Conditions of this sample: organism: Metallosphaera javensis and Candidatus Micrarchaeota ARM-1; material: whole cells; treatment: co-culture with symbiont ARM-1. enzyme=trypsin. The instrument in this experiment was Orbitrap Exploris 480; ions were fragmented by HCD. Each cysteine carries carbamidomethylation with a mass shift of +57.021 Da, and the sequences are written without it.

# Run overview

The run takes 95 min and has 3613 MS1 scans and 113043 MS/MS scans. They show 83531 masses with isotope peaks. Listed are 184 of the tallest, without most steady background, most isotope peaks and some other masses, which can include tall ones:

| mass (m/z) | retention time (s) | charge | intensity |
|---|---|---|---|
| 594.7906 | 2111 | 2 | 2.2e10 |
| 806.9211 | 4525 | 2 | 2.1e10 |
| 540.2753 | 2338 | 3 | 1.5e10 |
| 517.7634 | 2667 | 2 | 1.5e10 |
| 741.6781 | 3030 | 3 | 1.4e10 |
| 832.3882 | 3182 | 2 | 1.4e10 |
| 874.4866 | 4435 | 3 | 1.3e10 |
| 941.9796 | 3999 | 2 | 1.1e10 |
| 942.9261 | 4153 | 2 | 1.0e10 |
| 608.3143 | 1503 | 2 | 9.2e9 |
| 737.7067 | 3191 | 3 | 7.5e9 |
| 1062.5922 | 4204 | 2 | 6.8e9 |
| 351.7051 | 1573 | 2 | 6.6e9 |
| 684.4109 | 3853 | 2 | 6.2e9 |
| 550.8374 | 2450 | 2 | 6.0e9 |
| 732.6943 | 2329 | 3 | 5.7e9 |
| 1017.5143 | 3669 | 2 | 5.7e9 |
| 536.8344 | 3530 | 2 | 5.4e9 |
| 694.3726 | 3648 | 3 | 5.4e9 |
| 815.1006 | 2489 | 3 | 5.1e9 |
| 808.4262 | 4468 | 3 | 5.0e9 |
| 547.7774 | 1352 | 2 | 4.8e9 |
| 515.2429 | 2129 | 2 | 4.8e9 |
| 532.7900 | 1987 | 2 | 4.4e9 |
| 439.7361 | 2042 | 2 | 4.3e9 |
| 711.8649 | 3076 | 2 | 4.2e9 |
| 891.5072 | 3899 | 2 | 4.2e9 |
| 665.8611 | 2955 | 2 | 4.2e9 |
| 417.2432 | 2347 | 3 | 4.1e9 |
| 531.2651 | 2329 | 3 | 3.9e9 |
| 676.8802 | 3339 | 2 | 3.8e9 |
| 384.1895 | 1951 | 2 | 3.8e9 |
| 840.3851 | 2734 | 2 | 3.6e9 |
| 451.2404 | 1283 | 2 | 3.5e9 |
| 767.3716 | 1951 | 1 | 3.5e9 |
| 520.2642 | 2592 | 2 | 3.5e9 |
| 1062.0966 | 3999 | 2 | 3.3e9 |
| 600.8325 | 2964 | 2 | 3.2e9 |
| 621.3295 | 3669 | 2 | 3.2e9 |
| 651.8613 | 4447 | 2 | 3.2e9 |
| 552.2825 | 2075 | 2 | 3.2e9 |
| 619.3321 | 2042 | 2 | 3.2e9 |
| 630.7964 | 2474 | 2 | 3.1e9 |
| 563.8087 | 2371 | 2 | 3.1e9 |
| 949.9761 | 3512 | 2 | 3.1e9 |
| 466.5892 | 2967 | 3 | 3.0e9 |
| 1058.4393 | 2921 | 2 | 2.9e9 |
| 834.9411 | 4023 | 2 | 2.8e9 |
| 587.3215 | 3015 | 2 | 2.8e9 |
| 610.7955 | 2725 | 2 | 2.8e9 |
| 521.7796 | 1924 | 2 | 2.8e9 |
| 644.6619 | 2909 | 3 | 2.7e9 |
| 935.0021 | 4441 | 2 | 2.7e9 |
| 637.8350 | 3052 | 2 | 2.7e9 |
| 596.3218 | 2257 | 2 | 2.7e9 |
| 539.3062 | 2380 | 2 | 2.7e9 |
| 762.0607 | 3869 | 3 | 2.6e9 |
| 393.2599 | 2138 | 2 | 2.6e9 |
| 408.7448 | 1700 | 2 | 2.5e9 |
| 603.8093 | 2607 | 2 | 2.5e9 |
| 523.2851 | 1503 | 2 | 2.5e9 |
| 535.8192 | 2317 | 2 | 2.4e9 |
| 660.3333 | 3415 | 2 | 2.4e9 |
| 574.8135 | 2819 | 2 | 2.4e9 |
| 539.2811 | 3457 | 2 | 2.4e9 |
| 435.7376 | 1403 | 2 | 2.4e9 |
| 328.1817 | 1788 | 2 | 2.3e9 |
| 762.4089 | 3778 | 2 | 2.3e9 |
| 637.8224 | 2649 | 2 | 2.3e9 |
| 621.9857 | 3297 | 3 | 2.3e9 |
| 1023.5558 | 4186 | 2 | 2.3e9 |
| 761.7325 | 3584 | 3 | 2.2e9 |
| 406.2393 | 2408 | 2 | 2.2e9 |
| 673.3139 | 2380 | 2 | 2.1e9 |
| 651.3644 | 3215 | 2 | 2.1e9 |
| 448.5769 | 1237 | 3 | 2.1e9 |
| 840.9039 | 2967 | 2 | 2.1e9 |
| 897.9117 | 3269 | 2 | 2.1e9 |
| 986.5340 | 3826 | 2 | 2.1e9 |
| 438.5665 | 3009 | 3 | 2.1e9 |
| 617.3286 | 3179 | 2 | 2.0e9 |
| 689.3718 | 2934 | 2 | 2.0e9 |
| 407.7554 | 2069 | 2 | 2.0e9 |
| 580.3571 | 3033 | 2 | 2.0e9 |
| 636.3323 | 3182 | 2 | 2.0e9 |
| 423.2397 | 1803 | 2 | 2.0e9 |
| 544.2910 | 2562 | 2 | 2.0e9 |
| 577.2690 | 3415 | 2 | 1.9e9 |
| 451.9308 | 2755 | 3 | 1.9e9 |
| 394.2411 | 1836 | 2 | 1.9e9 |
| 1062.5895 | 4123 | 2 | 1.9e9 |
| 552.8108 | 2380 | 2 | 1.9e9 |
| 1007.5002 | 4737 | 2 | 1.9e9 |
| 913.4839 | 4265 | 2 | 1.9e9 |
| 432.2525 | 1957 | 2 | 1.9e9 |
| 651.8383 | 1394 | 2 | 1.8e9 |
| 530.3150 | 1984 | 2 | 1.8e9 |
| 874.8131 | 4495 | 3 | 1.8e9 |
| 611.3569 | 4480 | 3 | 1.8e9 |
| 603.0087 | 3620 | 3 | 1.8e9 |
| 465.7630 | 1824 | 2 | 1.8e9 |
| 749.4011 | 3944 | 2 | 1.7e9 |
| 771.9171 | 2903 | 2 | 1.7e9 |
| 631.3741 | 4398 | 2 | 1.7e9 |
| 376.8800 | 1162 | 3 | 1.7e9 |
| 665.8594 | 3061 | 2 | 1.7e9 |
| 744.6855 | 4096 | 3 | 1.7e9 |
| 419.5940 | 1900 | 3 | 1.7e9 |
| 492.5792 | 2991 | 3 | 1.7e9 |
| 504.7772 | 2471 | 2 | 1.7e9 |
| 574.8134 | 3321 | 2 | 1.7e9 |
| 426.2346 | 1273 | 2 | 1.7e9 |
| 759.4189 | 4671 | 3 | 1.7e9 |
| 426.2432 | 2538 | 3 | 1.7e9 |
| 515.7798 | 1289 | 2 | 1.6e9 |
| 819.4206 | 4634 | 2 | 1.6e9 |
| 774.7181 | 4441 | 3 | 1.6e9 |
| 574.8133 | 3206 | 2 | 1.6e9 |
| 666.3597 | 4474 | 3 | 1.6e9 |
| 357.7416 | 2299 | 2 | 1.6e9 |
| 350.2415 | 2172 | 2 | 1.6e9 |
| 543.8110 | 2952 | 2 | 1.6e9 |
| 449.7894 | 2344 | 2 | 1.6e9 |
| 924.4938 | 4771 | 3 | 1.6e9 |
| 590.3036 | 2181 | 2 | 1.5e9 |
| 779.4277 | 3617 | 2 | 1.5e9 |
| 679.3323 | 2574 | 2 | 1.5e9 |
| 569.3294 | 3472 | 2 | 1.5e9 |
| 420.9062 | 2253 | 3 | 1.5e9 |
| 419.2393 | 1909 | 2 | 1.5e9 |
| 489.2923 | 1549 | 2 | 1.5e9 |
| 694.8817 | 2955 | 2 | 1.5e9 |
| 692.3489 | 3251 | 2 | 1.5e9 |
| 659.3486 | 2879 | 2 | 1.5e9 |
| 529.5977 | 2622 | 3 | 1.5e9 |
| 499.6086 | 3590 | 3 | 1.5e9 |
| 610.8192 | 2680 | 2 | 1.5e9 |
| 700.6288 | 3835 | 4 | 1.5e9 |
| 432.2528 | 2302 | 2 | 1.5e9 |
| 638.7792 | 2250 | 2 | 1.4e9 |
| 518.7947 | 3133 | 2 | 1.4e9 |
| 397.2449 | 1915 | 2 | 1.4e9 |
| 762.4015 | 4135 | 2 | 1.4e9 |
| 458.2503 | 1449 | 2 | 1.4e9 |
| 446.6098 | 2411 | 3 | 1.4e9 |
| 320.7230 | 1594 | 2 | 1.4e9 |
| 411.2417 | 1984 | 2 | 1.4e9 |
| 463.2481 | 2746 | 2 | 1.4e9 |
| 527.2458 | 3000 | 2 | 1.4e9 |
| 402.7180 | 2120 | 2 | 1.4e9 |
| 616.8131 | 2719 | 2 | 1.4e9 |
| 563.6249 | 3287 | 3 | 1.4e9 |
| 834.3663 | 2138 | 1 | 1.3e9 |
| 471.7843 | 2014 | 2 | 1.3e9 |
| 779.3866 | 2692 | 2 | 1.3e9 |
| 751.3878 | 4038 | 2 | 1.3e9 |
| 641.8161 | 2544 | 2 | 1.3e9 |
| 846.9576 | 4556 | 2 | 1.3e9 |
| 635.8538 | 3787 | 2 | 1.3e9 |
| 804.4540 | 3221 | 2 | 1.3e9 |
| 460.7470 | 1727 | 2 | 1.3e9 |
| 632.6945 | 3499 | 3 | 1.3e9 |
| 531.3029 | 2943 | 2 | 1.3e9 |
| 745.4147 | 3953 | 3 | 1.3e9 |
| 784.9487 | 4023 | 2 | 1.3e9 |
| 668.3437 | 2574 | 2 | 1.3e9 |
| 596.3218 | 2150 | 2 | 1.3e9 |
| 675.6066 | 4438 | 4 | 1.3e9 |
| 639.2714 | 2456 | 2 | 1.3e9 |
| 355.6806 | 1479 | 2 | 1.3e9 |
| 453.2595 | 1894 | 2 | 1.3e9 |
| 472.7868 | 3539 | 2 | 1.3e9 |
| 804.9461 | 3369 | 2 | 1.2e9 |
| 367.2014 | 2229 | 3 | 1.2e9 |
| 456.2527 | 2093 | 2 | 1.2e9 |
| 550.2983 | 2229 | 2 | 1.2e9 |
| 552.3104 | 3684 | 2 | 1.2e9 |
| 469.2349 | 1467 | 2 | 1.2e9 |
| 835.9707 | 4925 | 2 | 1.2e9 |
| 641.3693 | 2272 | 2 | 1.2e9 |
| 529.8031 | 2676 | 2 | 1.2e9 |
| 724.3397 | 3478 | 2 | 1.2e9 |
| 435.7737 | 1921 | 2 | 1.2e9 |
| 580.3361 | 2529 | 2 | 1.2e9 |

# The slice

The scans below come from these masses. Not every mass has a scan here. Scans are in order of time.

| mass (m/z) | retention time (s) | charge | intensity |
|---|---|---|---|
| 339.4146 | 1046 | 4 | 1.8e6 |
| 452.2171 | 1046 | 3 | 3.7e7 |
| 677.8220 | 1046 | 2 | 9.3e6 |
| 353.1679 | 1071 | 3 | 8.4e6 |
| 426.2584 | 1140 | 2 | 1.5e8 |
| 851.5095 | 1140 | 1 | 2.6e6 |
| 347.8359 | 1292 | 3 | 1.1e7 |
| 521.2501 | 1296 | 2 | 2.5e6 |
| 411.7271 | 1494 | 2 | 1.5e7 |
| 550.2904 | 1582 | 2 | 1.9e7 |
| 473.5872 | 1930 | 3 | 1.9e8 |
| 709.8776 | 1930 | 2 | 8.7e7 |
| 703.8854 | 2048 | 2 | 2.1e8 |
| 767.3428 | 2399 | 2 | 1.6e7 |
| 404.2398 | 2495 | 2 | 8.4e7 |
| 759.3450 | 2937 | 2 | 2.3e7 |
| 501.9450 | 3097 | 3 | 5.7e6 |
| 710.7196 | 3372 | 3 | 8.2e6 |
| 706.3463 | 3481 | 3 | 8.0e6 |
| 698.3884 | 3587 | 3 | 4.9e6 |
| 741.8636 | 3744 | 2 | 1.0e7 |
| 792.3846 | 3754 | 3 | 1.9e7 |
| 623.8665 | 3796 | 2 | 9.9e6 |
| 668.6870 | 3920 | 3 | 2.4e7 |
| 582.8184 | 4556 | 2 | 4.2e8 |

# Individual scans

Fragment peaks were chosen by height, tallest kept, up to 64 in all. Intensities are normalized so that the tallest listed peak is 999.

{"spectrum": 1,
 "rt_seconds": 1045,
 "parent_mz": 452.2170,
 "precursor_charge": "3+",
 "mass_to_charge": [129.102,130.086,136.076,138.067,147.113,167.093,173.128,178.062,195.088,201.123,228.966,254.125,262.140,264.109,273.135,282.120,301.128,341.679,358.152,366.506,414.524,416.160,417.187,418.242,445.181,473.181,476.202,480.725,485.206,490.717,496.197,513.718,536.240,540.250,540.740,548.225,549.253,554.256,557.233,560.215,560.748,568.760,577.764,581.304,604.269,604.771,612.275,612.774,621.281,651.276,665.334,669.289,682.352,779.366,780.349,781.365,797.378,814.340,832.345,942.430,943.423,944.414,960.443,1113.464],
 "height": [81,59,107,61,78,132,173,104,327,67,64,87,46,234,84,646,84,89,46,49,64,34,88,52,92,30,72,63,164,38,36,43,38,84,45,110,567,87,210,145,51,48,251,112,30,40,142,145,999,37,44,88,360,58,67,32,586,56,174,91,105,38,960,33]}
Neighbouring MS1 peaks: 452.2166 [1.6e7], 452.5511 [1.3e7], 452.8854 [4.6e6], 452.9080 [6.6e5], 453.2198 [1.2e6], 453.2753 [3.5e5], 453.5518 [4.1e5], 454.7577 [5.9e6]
Candidates, best first: {"ISGHYDTYRDK": 0.99}
Peak assignments: y1-H2O 129.102, y1-NH3 130.086, immonium Y 136.076, y1 147.113, internal GH-CO 167.093, a2 173.128, internal GH 195.088, b2 201.123, y2 262.140, internal SGH-H2O 264.109, internal HY-CO 273.135, internal SGH 282.120, internal HY 301.128, y5 2+ 341.679, internal GHY 358.152, y8 3+ 366.506, y10 3+ 414.524, y3 418.242, internal SGHY 445.181, internal GHYD 473.181, y7 2+ 480.725, y8-NH3 2+ 540.740, y8 2+ 549.253, y9-H2O 2+ 568.760, y9 2+ 577.764, y4 581.304, b10 2+ 604.771, y10-H2O 2+ 612.275, y10-H2O 2+ isotope 612.774, y10 2+ 621.281, y5 682.352, y6-H2O 779.366, y6-NH3 780.349, y6 797.378, y7-H2O 942.430, y7-NH3 943.423, y7 960.443

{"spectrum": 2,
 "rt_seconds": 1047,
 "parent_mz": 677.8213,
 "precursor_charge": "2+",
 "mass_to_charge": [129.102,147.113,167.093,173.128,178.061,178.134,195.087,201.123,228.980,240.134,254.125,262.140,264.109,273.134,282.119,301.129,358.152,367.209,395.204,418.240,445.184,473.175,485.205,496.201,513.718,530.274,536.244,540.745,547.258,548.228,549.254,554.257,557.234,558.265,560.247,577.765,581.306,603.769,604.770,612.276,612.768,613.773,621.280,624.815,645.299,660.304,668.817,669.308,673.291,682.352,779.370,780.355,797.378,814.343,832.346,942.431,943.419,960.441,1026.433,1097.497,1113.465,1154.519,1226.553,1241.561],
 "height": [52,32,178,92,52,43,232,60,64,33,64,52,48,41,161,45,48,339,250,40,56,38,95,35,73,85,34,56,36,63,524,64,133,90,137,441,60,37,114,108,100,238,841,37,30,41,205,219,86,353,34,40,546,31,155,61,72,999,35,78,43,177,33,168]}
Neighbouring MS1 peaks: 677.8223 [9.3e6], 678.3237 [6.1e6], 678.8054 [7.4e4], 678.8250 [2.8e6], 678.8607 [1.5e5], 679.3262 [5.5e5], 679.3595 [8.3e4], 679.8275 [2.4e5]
The same neutral mass as scan 1, in a different charge state and at about the same time. The peaks in common include scan 1's y3, y4, y5, y6, y7, y8 2+, y9 2+ and y10 2+.
Candidates, best first: {"ISGHYDTYRDK": 0.99}
Peak assignments: y1-H2O 129.102, y1 147.113, internal GH-CO 167.093, a2 173.128, internal GH 195.087, b2 201.123, b3-H2O 240.134, y2 262.140, internal SGH-H2O 264.109, internal HY-CO 273.134, internal SGH 282.119, internal HY 301.129, internal GHY 358.152, a4 367.209, b4 395.204, y3 418.240, internal SGHY 445.184, internal GHYD 473.175, a5 530.274, internal DTYR 536.244, y8-NH3 2+ 540.745, b9 2+ 547.258, y8 2+ 549.254, b5 558.265, y9 2+ 577.765, y4 581.306, b10 2+ 604.770, y10-H2O 2+ 612.276, y10-NH3 2+ 612.768, y10 2+ 621.280, a6 645.299, parent-H2O 2+ 668.817, parent-NH3 2+ 669.308, b6 673.291, y5 682.352, y6-H2O 779.370, y6-NH3 780.355, y6 797.378, y7-H2O 942.431, y7-NH3 943.419, y7 960.441, y8 1097.497, y9 1154.519, y10 1241.561

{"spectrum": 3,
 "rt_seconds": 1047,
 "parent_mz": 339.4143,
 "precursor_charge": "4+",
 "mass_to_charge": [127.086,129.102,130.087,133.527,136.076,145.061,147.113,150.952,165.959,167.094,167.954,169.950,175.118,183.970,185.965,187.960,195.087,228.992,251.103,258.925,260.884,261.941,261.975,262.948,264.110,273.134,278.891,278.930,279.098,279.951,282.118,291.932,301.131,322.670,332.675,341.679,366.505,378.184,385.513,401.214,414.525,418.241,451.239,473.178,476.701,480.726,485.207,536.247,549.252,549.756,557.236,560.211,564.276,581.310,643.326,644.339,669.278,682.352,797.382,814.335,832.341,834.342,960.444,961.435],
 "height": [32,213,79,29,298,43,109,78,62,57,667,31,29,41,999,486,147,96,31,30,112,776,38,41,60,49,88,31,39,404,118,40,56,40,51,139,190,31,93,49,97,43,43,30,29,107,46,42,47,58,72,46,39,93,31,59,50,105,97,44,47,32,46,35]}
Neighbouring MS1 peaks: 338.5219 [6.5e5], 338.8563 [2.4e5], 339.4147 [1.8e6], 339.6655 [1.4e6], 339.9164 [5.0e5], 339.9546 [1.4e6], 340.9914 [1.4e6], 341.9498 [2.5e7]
The same neutral mass as scan 2, in a different charge state and at about the same time. The peaks in common include that scan's y1, y3, y4, y5, y6, y7 and y8 2+.
Candidates, best first: {"ISGHYDTYRDK": 0.99}
Peak assignments: y1-H2O 129.102, y1-NH3 130.087, immonium Y 136.076, y1 147.113, internal SGH-H2O 264.110, internal SGH 282.118, y5-H2O 2+ 332.675, y5 2+ 341.679, y8 3+ 366.505, y9 3+ 385.513, y3-NH3 401.214, y10 3+ 414.525, y3 418.241, internal GHYD 473.178, y7 2+ 480.726, internal DTYR 536.247, y8 2+ 549.252, y8 2+ isotope 549.756, y4-NH3 564.276, y4 581.310, y5 682.352, y6 797.382, y7 960.444

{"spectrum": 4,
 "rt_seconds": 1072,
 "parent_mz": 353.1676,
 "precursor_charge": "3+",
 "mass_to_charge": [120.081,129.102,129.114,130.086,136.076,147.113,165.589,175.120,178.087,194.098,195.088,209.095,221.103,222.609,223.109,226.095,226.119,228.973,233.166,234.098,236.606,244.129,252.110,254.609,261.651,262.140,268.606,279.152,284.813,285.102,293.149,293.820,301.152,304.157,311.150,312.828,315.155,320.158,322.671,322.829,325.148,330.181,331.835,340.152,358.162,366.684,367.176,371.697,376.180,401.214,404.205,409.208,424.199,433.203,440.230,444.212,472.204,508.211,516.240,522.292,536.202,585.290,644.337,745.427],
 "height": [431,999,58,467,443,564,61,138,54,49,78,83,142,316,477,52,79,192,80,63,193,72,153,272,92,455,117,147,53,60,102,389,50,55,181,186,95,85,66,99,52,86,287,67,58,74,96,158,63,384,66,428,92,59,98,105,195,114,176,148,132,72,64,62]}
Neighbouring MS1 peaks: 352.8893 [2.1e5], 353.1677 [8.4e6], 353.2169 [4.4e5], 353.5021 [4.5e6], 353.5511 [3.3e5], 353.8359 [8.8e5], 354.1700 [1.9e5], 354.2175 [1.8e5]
Candidates, best first: {"GGHM(+15.99)HLFDK": 0.99}
Peak assignments: immonium F 120.081, y1-H2O 129.102, y1-NH3 130.086, y1 147.113, b3-H2O 234.098, y2-H2O 244.129, b3 252.110, y4 2+ 261.651, y2 262.140, b5 2+ 268.606, y7 3+ 315.155, b6 2+ 325.148, y5 2+ 330.181, parent-CH4SO 3+ 331.835, y3 409.208, b5-CH4SO 472.204, a5 508.211, y4 522.292, b5 536.202, b6-CH4SO 585.290

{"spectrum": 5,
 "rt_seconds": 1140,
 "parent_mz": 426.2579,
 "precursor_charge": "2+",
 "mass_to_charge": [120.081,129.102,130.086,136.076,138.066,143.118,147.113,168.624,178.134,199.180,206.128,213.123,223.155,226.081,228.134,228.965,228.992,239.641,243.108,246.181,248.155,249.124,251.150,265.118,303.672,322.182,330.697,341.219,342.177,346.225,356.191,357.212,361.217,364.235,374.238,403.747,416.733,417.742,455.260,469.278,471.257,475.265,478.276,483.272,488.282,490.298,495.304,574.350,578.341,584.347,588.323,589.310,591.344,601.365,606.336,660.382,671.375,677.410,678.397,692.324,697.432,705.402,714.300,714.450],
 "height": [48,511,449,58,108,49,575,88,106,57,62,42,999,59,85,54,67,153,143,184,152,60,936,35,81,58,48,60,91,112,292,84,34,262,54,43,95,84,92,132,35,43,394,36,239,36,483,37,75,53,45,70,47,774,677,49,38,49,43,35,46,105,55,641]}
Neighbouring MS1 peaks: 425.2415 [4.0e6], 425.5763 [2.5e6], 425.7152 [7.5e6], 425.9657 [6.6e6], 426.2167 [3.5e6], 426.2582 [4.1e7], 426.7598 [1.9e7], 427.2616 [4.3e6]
Candidates, best first: {"HLINQVK": 0.99}
Peak assignments: y1-H2O 129.102, y1-NH3 130.086, y1 147.113, a2 223.155, internal IN 228.134, b4 2+ 239.641, internal NQ 243.108, y2 246.181, b2 251.150, b5 2+ 303.672, internal LIN 341.219, internal NQV 342.177, b3-H2O 346.225, internal INQ 356.191, y3-NH3 357.212, b3 364.235, y3 374.238, parent-NH3 2+ 417.742, internal INQV 455.260, internal LINQ 469.278, y4-NH3 471.257, b4 478.276, y4 488.282, a5 578.341, b5-H2O 588.323, b5-NH3 589.310, y5 601.365, b5 606.336, a6 677.410, b6 705.402, y6 714.450

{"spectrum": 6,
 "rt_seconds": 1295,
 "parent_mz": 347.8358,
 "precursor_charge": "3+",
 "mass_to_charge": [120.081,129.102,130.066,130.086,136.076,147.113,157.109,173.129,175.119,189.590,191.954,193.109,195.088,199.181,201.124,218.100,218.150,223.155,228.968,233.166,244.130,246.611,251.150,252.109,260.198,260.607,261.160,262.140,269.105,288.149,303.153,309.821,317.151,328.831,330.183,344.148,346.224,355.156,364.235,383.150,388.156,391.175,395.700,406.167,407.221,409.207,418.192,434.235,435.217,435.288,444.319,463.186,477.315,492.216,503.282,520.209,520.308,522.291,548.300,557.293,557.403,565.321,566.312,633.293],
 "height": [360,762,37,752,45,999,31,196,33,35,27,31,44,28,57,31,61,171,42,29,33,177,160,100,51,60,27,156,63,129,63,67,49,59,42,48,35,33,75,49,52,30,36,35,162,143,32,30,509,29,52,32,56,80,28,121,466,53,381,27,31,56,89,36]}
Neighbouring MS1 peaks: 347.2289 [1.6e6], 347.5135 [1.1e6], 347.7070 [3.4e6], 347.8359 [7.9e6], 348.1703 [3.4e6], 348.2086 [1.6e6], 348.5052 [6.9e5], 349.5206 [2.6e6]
Compared with scan 4, the neutral mass is about 16.00 Da lighter. Recurring here: scan 4's b3, y1, y2, y3, y4 and y5 2+. Moved by the same mass, divided by the ion's charge: scan 4's b5 to 520.209, b5 2+ to 260.607, b6 2+ to 317.151, y7 3+ to 309.821.
Candidates, best first: {"GGHMHLFDK": 0.99}
Peak assignments: immonium F 120.081, y1-H2O 129.102, y1-NH3 130.086, y1 147.113, y2-H2O 244.130, b3 252.109, b5 2+ 260.607, y2 262.140, y7 3+ 309.821, b6 2+ 317.151, y8 3+ 328.831, y5 2+ 330.183, a4 355.156, b4 383.150, y6 2+ 395.700, internal HMH 406.167, y3 409.207, internal GHMH 463.186, a5 492.216, b5 520.209, y4 522.291, b6 633.293

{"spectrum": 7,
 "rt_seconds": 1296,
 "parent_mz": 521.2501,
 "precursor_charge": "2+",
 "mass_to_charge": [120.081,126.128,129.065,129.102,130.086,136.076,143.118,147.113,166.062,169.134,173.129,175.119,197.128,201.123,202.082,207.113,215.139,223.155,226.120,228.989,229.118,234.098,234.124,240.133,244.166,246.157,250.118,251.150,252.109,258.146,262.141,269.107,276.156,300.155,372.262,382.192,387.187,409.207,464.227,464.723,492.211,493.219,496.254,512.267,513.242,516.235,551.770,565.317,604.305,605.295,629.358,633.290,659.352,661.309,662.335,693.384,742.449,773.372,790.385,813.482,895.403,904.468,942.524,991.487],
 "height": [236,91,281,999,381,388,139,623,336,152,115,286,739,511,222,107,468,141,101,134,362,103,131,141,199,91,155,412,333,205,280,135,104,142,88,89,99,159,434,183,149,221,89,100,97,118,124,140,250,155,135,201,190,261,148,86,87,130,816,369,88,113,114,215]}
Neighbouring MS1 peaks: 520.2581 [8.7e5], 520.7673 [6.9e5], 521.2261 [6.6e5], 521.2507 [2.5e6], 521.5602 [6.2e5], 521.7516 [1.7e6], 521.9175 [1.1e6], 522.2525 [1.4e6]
Same neutral mass as scan 6, at another charge and at about the same time. Recurring here: that scan's b3, b6, y1, y2 and y3.
Candidates, best first: {"GGHMHLFDK": 0.99}
Peak assignments: immonium F 120.081, y1-H2O 129.102, y1-NH3 130.086, y1 147.113, b3-H2O 234.098, b3 252.109, y2 262.141, internal MHL 382.192, y6-NH3 2+ 387.187, y3 409.207, y7 2+ 464.227, internal HLFD 513.242, a6 605.295, b6 633.290, y5 659.352, y6-NH3 773.372, y6 790.385, b8 895.403

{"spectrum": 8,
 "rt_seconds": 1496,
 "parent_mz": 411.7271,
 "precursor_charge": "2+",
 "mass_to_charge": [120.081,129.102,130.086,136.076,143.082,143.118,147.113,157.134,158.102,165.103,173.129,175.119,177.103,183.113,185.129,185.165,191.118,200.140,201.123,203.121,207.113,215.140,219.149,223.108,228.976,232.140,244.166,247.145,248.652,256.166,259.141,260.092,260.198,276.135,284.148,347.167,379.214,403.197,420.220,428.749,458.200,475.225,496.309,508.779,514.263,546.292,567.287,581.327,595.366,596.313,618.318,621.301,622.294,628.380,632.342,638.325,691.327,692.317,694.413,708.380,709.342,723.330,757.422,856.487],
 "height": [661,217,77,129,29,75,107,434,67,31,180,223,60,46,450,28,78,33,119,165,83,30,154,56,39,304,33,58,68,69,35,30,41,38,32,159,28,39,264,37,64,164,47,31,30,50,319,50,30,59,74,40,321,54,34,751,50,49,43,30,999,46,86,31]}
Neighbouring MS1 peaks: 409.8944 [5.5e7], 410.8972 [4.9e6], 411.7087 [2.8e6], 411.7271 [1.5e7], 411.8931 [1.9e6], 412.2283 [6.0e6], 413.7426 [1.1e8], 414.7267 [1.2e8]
Candidates, best first: {"IAAFGSTR": 0.90}
Peak assignments: immonium F 120.081, internal AA 143.082, a2 157.134, y1 175.119, b2 185.129, b3 256.166, y2-NH3 259.141, internal AFG 276.135, y5 2+ 284.148, y4-NH3 403.197, y4 420.220, y5 567.287, y6-NH3 621.301, y6 638.325

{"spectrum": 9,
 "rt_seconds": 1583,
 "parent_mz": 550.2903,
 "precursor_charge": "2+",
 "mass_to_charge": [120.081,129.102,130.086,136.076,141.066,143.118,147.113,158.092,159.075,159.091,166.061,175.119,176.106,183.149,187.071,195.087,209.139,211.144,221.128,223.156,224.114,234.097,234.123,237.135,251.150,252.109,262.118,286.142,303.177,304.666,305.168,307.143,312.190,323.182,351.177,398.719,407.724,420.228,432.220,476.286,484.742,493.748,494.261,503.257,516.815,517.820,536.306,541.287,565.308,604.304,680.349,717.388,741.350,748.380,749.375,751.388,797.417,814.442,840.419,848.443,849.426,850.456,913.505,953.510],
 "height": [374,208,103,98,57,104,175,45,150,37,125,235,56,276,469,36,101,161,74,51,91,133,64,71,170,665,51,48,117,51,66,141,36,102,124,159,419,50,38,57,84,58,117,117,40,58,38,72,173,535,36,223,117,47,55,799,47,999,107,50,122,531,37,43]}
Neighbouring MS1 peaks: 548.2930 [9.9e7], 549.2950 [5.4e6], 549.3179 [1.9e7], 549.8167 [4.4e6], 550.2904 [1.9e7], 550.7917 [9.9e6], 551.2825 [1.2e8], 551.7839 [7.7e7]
Candidates, best first: {"GELPVTAEQR": 0.90}
Peak assignments: y1-NH3 158.092, a2 159.075, y1 175.119, b2 187.071, y2 303.177, y3 432.220, y4 503.257, parent-H2O 2+ 541.287, y5 604.304, y8 913.505
Probable second peptide in the scan: DAVRPSDVIK, charge 2, m/z 550.31; its peaks: y1 147.113, b3 286.142, b7 741.350, b8 840.419, b9 953.510

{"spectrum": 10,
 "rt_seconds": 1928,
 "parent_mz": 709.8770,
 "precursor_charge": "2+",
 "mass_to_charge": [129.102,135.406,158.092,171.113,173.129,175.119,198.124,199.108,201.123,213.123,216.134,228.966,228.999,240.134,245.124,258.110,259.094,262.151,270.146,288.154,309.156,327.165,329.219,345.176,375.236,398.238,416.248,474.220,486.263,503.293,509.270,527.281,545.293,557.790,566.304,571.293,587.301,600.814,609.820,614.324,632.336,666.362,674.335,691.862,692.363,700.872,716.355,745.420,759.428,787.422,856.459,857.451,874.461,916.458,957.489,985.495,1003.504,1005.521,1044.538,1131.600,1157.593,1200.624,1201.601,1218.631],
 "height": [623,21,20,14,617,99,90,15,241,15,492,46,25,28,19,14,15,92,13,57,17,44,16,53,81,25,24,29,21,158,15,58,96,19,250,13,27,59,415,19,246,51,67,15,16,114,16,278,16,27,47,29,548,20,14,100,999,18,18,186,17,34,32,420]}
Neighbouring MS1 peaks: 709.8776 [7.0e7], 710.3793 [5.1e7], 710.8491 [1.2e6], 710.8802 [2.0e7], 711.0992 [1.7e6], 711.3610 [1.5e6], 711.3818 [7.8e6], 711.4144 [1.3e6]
Candidates, best first: {"SLSKEELEQLSR": 0.99}
Peak assignments: y1-NH3 158.092, a2 173.129, y1 175.119, internal SK-H2O 198.124, b2 201.123, internal SK 216.134, y2-NH3 245.124, internal EQ 258.110, internal EE 259.094, y2 262.151, b3-H2O 270.146, b3 288.154, internal SKE-H2O 327.165, internal LSK 329.219, internal SKE 345.176, y3 375.236, b4-H2O 398.238, b4 416.248, internal SKEE 474.220, y4-NH3 486.263, y4 503.293, b5-H2O 527.281, b5 545.293, y9-NH3 2+ 557.790, y9 2+ 566.304, y10-H2O 2+ 600.814, y10 2+ 609.820, y5-H2O 614.324, y5 632.336, y11 2+ 666.362, b6 674.335, parent-H2O 2+ 700.872, y6 745.420, a7 759.428, b7 787.422, y7-H2O 856.459, y7 874.461, b8 916.458, y8-H2O 985.495, y8 1003.504, y9 1131.600, y10-H2O 1200.624, y10-NH3 1201.601, y10 1218.631

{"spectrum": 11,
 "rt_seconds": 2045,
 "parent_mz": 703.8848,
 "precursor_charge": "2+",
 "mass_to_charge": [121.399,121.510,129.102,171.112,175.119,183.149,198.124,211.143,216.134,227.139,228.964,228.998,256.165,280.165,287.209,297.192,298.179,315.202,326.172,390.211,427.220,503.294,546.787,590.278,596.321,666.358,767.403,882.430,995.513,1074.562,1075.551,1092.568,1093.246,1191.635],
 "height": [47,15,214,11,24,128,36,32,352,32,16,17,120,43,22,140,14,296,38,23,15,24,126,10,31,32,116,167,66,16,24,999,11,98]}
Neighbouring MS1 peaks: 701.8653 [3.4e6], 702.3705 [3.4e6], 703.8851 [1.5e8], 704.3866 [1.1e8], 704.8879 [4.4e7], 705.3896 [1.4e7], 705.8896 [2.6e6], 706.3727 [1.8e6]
Candidates, best first: unassigned

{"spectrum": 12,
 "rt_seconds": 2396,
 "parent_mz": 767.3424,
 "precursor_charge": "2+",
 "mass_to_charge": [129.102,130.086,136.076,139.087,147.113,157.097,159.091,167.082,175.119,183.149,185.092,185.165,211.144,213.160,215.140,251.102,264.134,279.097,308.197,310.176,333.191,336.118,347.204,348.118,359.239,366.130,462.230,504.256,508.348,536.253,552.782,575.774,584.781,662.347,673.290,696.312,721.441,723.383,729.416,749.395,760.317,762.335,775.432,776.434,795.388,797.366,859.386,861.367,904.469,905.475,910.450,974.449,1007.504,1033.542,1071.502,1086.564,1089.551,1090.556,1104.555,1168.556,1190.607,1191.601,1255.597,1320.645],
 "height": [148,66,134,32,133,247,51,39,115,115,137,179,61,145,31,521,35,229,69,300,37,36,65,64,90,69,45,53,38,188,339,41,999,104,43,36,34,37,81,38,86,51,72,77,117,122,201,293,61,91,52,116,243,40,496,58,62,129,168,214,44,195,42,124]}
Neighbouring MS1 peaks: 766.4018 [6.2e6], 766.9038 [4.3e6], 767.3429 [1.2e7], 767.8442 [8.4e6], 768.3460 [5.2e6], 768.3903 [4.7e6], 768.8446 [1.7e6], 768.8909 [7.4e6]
Candidates, best first: {"DYSPPITSTM(+15.99)DYK": 0.99}
Peak assignments: y1-H2O 129.102, y1-NH3 130.086, immonium Y 136.076, y1 147.113, internal SP-CO 157.097, internal SP-H2O 167.082, internal PI-CO 183.149, internal SP 185.092, internal PI 211.144, internal IT 215.140, a2 251.102, b2 279.097, internal PPI 308.197, y2 310.176, b3-H2O 348.118, b3 366.130, y9-CH4SO 2+ 504.256, y9 2+ 536.253, y10-CH4SO 2+ 552.782, y10-H2O 2+ 575.774, y10 2+ 584.781, y5 673.290, y6 760.317, y7-CH4SO 797.366, y7 861.367, y8-CH4SO 910.450, y8 974.449, y9-CH4SO 1007.504, y9 1071.502, y10-CH4SO 1104.555, y10 1168.556, y11 1255.597
Probable second peptide in the scan: VLETGQEITVDATR, charge 2, m/z 766.40; its peaks: y1 175.119, b2 213.160, y3 347.204, y4 462.230, y6 662.347, y7 775.432, y8 904.469, y10 1089.551, y11 1190.607

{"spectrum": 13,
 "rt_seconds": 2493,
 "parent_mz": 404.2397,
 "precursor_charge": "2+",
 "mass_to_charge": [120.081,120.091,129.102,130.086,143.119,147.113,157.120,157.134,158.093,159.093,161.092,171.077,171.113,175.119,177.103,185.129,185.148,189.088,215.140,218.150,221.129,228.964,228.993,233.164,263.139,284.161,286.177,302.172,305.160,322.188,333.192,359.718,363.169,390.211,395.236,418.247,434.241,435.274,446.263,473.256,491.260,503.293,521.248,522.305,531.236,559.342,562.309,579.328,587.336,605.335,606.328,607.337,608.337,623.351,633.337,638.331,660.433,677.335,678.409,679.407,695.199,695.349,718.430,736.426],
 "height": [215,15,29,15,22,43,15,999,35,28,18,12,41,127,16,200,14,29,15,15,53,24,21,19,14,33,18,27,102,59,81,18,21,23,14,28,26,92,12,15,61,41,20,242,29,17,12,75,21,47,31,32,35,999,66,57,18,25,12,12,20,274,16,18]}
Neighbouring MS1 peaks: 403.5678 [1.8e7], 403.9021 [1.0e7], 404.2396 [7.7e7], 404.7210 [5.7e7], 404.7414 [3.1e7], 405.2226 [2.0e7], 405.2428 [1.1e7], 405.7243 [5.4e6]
Candidates, best first: {"AITSLFR": 0.95}
Peak assignments: immonium F 120.081, a2 157.134, y1-NH3 158.093, internal TS-CO 161.092, internal TS-H2O 171.077, y1 175.119, b2 185.129, internal TS 189.088, internal IT 215.140, internal ITS-H2O 284.161, b3 286.177, internal ITS 302.172, y2-NH3 305.160, y2 322.188, y6-H2O 2+ 359.718, parent-H2O 2+ 395.236, y3-NH3 418.247, y3 435.274, y4 522.305, y5-NH3 606.328, y5 623.351, y6-H2O 718.430

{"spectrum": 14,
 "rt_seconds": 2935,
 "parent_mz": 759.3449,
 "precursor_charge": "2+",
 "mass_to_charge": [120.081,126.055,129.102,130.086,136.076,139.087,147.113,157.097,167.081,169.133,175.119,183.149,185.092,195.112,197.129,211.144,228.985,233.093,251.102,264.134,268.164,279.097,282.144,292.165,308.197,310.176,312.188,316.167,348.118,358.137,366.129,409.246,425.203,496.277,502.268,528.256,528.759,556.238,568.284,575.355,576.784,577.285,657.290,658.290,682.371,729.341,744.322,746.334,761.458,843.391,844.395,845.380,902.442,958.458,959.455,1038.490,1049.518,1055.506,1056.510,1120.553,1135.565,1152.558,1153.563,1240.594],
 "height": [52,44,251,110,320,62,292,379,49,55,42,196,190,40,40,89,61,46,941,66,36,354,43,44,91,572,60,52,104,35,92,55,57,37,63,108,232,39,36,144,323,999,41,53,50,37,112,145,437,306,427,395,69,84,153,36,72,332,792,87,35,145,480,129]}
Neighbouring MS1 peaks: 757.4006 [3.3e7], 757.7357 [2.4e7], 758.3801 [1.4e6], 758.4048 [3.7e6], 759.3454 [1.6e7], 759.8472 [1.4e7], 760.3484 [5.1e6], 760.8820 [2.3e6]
Relative to scan 12, this peptide measures about 15.99 Da lighter. Recurring here: scan 12's b2, b3, y1 and y2. Moved by the same mass, divided by the ion's charge: scan 12's y5 to 657.290, y6 to 744.322, y8 to 958.458, y9 to 1055.506, y9 2+ to 528.256.
Candidates, best first: {"DYSPPITSTMDYK": 0.99}
Peak assignments: y1-H2O 129.102, y1-NH3 130.086, immonium Y 136.076, y1 147.113, internal SP-CO 157.097, internal SP-H2O 167.081, internal PI-CO 183.149, internal SP 185.092, internal PP 195.112, internal PI 211.144, internal TM 233.093, a2 251.102, internal SPP-H2O 264.134, b2 279.097, internal SPP 282.144, y2-H2O 292.165, internal PPI 308.197, y2 310.176, b3-H2O 348.118, b3 366.129, internal PPIT 409.246, y3 425.203, internal PPITS 496.277, y9 2+ 528.256, y4 556.238, y10 2+ 576.784, y5 657.290, y6 744.322, b8-H2O 843.391, y8 958.458, y9 1055.506, y10 1152.558

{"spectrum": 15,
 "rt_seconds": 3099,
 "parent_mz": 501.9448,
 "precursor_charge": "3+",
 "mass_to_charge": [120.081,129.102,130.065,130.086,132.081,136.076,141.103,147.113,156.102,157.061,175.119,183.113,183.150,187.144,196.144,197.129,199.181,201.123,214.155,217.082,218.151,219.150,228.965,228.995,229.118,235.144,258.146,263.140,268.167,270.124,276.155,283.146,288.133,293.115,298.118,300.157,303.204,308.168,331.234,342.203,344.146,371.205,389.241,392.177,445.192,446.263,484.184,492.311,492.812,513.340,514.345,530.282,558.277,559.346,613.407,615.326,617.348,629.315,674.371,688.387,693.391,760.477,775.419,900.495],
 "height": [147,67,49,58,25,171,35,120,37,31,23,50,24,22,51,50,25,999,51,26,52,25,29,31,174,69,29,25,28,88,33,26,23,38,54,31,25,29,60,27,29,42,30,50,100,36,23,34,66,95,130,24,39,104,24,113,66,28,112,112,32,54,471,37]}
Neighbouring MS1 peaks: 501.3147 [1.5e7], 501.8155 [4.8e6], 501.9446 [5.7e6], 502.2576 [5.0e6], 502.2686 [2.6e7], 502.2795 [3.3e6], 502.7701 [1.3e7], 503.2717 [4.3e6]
Candidates, best first: {"VYEVIATLPFHSK": 0.65}
Peak assignments: immonium F 120.081, y1-H2O 129.102, y1-NH3 130.086, immonium Y 136.076, y1 147.113, a2 235.144, b2 263.140, y5 2+ 308.168, y3 371.205, b3 392.177, y5 615.326, y8 900.495

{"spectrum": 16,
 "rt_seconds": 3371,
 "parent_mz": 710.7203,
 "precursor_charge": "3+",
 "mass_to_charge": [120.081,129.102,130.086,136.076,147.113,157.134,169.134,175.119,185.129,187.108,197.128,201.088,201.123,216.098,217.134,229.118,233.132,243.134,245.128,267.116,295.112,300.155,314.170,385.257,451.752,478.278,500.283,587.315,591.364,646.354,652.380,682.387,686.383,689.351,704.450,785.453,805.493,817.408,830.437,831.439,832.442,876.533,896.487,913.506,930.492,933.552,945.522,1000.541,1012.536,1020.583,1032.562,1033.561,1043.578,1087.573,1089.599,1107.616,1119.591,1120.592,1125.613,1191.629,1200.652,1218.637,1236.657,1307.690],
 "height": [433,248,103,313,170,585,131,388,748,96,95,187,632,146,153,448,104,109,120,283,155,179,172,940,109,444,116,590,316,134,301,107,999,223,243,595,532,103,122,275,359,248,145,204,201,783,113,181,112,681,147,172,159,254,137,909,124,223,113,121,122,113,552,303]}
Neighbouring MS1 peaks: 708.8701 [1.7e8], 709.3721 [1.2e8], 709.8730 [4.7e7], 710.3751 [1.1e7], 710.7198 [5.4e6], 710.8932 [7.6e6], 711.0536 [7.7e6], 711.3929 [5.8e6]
Candidates, best first: {"FPVDKETILSSQVVSDPLR": 0.99}
Peak assignments: immonium F 120.081, y1 175.119, a2 217.134, b2 245.128, y3 385.257, y4 500.283, b5 587.315, y6 686.383, y7 785.453, b7 817.408, y8-NH3 896.487, y8 913.506, b8 930.492, y9 1000.541, b9 1043.578, y10 1087.573, y11 1200.652

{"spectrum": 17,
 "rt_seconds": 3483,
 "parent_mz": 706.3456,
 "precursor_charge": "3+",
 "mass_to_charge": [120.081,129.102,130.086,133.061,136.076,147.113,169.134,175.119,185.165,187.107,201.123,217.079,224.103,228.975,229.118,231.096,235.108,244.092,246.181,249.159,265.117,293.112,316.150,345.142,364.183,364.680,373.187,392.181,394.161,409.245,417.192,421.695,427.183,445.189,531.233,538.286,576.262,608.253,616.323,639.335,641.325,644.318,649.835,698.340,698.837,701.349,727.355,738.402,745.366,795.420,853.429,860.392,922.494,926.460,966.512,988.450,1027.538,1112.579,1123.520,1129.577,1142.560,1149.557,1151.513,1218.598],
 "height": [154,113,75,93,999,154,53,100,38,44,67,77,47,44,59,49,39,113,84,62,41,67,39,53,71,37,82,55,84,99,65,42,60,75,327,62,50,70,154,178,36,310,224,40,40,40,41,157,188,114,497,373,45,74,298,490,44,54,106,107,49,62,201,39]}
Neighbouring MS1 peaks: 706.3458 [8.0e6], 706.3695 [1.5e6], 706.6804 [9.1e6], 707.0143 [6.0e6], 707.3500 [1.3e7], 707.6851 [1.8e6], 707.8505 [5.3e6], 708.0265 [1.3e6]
Candidates, best first: {"RMENITDQYIDVTEYVK": 0.99}
Peak assignments: y1-H2O 129.102, y1-NH3 130.086, immonium Y 136.076, y1 147.113, internal VT 201.123, internal ID 229.118, internal TE 231.096, internal EN 244.092, y2 246.181, internal EY-CO 265.117, internal EY 293.112, internal DVT 316.150, internal TDQ 345.142, b6-H2O 2+ 364.183, b6 2+ 373.187, internal YID 392.181, internal TEY 394.161, y3 409.245, b3 417.192, b7-H2O 2+ 421.695, internal DVTE 445.189, b4 531.233, y4 538.286, b9 2+ 576.262, a5 616.323, y5 639.335, b5 644.318, b6-H2O 727.355, y6 738.402, b6 745.366, y7 853.429, b7 860.392, y8 966.512, b8 988.450, a9 1123.520, y9 1129.577, b9 1151.513

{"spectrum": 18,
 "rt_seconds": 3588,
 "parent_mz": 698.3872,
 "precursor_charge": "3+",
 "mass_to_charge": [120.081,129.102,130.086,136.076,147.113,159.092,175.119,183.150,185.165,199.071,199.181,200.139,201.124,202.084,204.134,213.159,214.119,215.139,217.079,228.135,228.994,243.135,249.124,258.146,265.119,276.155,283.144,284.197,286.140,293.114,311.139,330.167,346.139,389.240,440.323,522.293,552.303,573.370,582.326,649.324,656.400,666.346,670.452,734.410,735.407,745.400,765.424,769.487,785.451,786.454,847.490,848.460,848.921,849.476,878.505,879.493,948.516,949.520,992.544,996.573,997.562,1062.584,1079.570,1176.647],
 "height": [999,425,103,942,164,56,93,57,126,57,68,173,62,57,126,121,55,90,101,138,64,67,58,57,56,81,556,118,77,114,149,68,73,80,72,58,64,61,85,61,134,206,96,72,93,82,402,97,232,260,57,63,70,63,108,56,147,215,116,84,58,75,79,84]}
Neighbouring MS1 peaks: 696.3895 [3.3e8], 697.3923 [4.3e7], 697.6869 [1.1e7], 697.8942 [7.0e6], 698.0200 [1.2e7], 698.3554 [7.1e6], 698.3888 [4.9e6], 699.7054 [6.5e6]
Candidates, best first: {"KVVISELSGTSNLVNYLEK": 0.99}
Peak assignments: y1-H2O 129.102, y1-NH3 130.086, immonium Y 136.076, y1 147.113, y2-H2O 258.146, y2 276.155, internal ISE 330.167, y3 389.240, b4 440.323, y4 552.303, y5-NH3 649.324, b6 656.400, y5 666.346, b7 769.487, y7 878.505, y8 992.544, b10-H2O 996.573, b10-NH3 997.562, y9 1079.570

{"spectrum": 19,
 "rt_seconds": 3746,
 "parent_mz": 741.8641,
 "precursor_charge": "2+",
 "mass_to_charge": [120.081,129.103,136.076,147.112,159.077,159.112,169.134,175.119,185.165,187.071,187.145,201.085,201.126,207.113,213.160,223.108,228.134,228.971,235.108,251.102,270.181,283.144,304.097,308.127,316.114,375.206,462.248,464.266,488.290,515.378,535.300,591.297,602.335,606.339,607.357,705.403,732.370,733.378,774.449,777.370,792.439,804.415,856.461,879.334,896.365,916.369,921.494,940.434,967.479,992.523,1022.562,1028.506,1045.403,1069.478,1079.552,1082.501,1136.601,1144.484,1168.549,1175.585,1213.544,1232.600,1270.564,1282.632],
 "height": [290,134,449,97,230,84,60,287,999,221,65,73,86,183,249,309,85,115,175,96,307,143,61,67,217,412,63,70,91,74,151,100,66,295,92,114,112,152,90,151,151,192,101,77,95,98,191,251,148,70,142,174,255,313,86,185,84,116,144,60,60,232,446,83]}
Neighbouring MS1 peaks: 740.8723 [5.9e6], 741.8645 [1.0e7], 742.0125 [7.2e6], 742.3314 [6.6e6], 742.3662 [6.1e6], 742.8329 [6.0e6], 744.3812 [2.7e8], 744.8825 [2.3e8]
Candidates, best first: {"VIGMDYAMNLPMK": 0.99}
Peak assignments: y1-H2O 129.103, immonium Y 136.076, y1 147.112, a2 185.165, b2 213.160, b3 270.181, internal GMD 304.097, y3 375.206, y4 488.290, y5 602.335, y6 733.378, y7 804.415, y8 967.479, y9 1082.501, y10 1213.544, y11 1270.564
Probable second peptide in the scan: DAEVEYWEVMGR, charge 2, m/z 742.33; its peaks: y1 175.119, b2 187.071, b3 316.114, y4 462.248, y6 777.370, y7 940.434, y8 1069.478, y9 1168.549

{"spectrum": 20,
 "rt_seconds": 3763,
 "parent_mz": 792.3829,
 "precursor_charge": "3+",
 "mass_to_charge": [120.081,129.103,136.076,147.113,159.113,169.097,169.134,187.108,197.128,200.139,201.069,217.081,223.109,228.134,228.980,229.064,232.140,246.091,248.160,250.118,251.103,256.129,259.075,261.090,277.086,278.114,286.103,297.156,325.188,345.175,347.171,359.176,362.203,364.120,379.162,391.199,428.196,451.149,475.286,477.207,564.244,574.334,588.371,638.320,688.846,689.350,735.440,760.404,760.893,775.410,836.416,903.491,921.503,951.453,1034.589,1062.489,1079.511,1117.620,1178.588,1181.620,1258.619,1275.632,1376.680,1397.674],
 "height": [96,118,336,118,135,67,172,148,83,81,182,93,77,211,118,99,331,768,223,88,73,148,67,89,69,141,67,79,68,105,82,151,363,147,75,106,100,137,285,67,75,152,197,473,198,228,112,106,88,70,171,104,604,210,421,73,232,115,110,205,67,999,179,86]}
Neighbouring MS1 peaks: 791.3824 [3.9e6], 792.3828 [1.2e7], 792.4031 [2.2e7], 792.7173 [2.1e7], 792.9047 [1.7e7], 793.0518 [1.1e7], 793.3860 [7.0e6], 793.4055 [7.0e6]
Candidates, best first: {"MNLSYLNYTPVQDFDVKDGR": 0.99}
Peak assignments: immonium F 120.081, immonium Y 136.076, internal PV-CO 169.134, internal PV 197.128, internal NL-CO 200.139, internal SY-CO 223.109, internal NL 228.134, b2-NH3 229.064, y2 232.140, b2 246.091, internal NY-CO 250.118, internal SY 251.103, internal NY 278.114, internal PVQ 325.188, y3 347.171, b3 359.176, internal NYT 379.162, internal YLN 391.199, b4-H2O 428.196, y5 574.334, y11 2+ 638.320, y12 2+ 688.846, y6 689.350, y7 836.416, y8 951.453, y9-NH3 1062.489, y9 1079.511, y10 1178.588, y11-NH3 1258.619, y11 1275.632, y12 1376.680

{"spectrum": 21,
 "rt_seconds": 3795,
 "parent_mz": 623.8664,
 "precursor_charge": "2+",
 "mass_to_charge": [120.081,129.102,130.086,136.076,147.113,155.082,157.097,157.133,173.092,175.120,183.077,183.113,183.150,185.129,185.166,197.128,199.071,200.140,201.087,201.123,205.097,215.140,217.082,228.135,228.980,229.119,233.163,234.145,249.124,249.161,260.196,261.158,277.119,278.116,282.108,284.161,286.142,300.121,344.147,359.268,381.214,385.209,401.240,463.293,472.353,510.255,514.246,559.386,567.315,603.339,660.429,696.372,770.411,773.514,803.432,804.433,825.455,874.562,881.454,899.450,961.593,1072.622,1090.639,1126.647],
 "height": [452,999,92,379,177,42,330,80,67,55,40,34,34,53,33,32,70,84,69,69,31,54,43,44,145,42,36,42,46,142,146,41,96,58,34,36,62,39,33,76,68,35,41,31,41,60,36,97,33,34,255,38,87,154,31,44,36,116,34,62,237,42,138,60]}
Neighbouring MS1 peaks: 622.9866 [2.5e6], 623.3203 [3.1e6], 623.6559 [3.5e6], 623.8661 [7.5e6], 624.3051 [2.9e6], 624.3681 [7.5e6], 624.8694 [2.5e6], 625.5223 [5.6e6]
Candidates, best first: {"GVESTLTSLVLK": 0.99}
Peak assignments: a2 129.102, y1-NH3 130.086, y1 147.113, b2 157.097, internal SL-H2O 183.113, internal TL-H2O 197.128, internal ES-H2O 199.071, internal SL 201.123, internal TL 215.140, internal ES 217.082, internal VE 229.119, y2 260.196, b3 286.142, y3 359.268, internal TSLV 401.240, y4 472.353, y5 559.386, y6 660.429, y7 773.514, y8 874.562, y9 961.593, y10-H2O 1072.622, y10 1090.639
Probable second peptide in the scan: EAFEFIEFSK, charge 2, m/z 623.80; its peaks: b2 201.087, y2 234.145, y3 381.214, y4 510.255, y6 770.411, y7 899.450

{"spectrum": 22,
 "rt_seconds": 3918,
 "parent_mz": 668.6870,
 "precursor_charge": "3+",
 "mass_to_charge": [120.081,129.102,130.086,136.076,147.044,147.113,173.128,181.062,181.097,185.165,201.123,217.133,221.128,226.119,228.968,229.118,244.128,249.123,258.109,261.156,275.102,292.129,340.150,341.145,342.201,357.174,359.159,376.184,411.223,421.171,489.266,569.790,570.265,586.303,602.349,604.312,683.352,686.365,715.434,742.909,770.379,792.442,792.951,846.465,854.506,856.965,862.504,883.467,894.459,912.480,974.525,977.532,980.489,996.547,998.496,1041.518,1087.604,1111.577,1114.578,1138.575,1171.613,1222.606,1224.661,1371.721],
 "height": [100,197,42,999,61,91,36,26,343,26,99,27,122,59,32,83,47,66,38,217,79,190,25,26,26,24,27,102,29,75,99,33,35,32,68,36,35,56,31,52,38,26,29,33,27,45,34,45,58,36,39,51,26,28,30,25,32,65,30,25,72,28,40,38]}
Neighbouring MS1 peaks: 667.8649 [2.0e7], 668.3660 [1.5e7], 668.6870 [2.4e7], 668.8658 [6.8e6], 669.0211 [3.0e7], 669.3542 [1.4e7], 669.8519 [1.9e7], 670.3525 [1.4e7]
Candidates, best first: unknown

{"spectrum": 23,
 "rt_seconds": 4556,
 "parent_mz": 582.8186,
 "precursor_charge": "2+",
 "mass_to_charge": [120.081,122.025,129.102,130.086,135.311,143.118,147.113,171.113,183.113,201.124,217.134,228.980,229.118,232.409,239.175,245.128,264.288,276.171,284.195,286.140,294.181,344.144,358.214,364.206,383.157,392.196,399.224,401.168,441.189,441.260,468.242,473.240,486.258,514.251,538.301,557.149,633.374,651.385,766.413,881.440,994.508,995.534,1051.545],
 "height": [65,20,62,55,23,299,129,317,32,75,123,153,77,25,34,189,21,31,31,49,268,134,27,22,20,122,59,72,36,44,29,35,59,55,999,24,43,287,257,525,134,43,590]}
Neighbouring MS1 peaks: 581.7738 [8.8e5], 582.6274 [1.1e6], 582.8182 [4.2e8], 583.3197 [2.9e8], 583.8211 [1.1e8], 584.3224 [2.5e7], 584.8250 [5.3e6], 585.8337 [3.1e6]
Candidates, best first: {"LGLN(+0.98)DLPFFK": 0.99}
Peak assignments: immonium F 120.081, y1-H2O 129.102, y1-NH3 130.086, a2 143.118, y1 147.113, b2 171.113, internal LN(+0.98)-CO 201.124, internal PF-CO 217.134, internal LN(+0.98) 229.118, internal PF 245.128, y2-H2O 276.171, b3 284.195, internal GLN(+0.98) 286.140, y2 294.181, internal LN(+0.98)D 344.144, internal LPF 358.214, internal PFF 392.196, b4 399.224, internal GLN(+0.98)D 401.168, internal DLPF 473.240, a5 486.258, b5 514.251, y4 538.301, y5 651.385, y6 766.413, y7 881.440, y9 1051.545

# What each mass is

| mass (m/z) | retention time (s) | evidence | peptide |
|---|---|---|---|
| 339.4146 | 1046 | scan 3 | ISGHYDTYRDK |
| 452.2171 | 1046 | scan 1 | ISGHYDTYRDK |
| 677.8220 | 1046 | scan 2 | ISGHYDTYRDK |
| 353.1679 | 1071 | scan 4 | GGHM(+15.99)HLFDK |
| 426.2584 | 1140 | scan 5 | HLINQVK |
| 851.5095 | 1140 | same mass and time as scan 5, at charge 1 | HLINQVK |
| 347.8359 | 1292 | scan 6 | GGHMHLFDK |
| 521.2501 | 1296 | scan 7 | GGHMHLFDK |
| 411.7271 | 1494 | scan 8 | IAAFGSTR |
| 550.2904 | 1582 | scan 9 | GELPVTAEQR |
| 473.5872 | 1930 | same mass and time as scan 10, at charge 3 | SLSKEELEQLSR |
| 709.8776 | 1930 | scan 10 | SLSKEELEQLSR |
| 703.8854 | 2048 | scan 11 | unassigned |
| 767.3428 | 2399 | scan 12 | DYSPPITSTM(+15.99)DYK |
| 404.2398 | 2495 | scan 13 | AITSLFR |
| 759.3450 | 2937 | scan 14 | DYSPPITSTMDYK |
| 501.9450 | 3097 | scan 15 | VYEVIATLPFHSK (uncertain) |
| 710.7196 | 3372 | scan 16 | FPVDKETILSSQVVSDPLR |
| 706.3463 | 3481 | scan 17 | RMENITDQYIDVTEYVK |
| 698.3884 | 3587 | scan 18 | KVVISELSGTSNLVNYLEK |
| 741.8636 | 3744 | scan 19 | VIGMDYAMNLPMK |
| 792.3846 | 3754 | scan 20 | MNLSYLNYTPVQDFDVKDGR |
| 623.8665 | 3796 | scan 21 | GVESTLTSLVLK |
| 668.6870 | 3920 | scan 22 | unassigned |
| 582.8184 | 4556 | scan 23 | LGLN(+0.98)DLPFFK |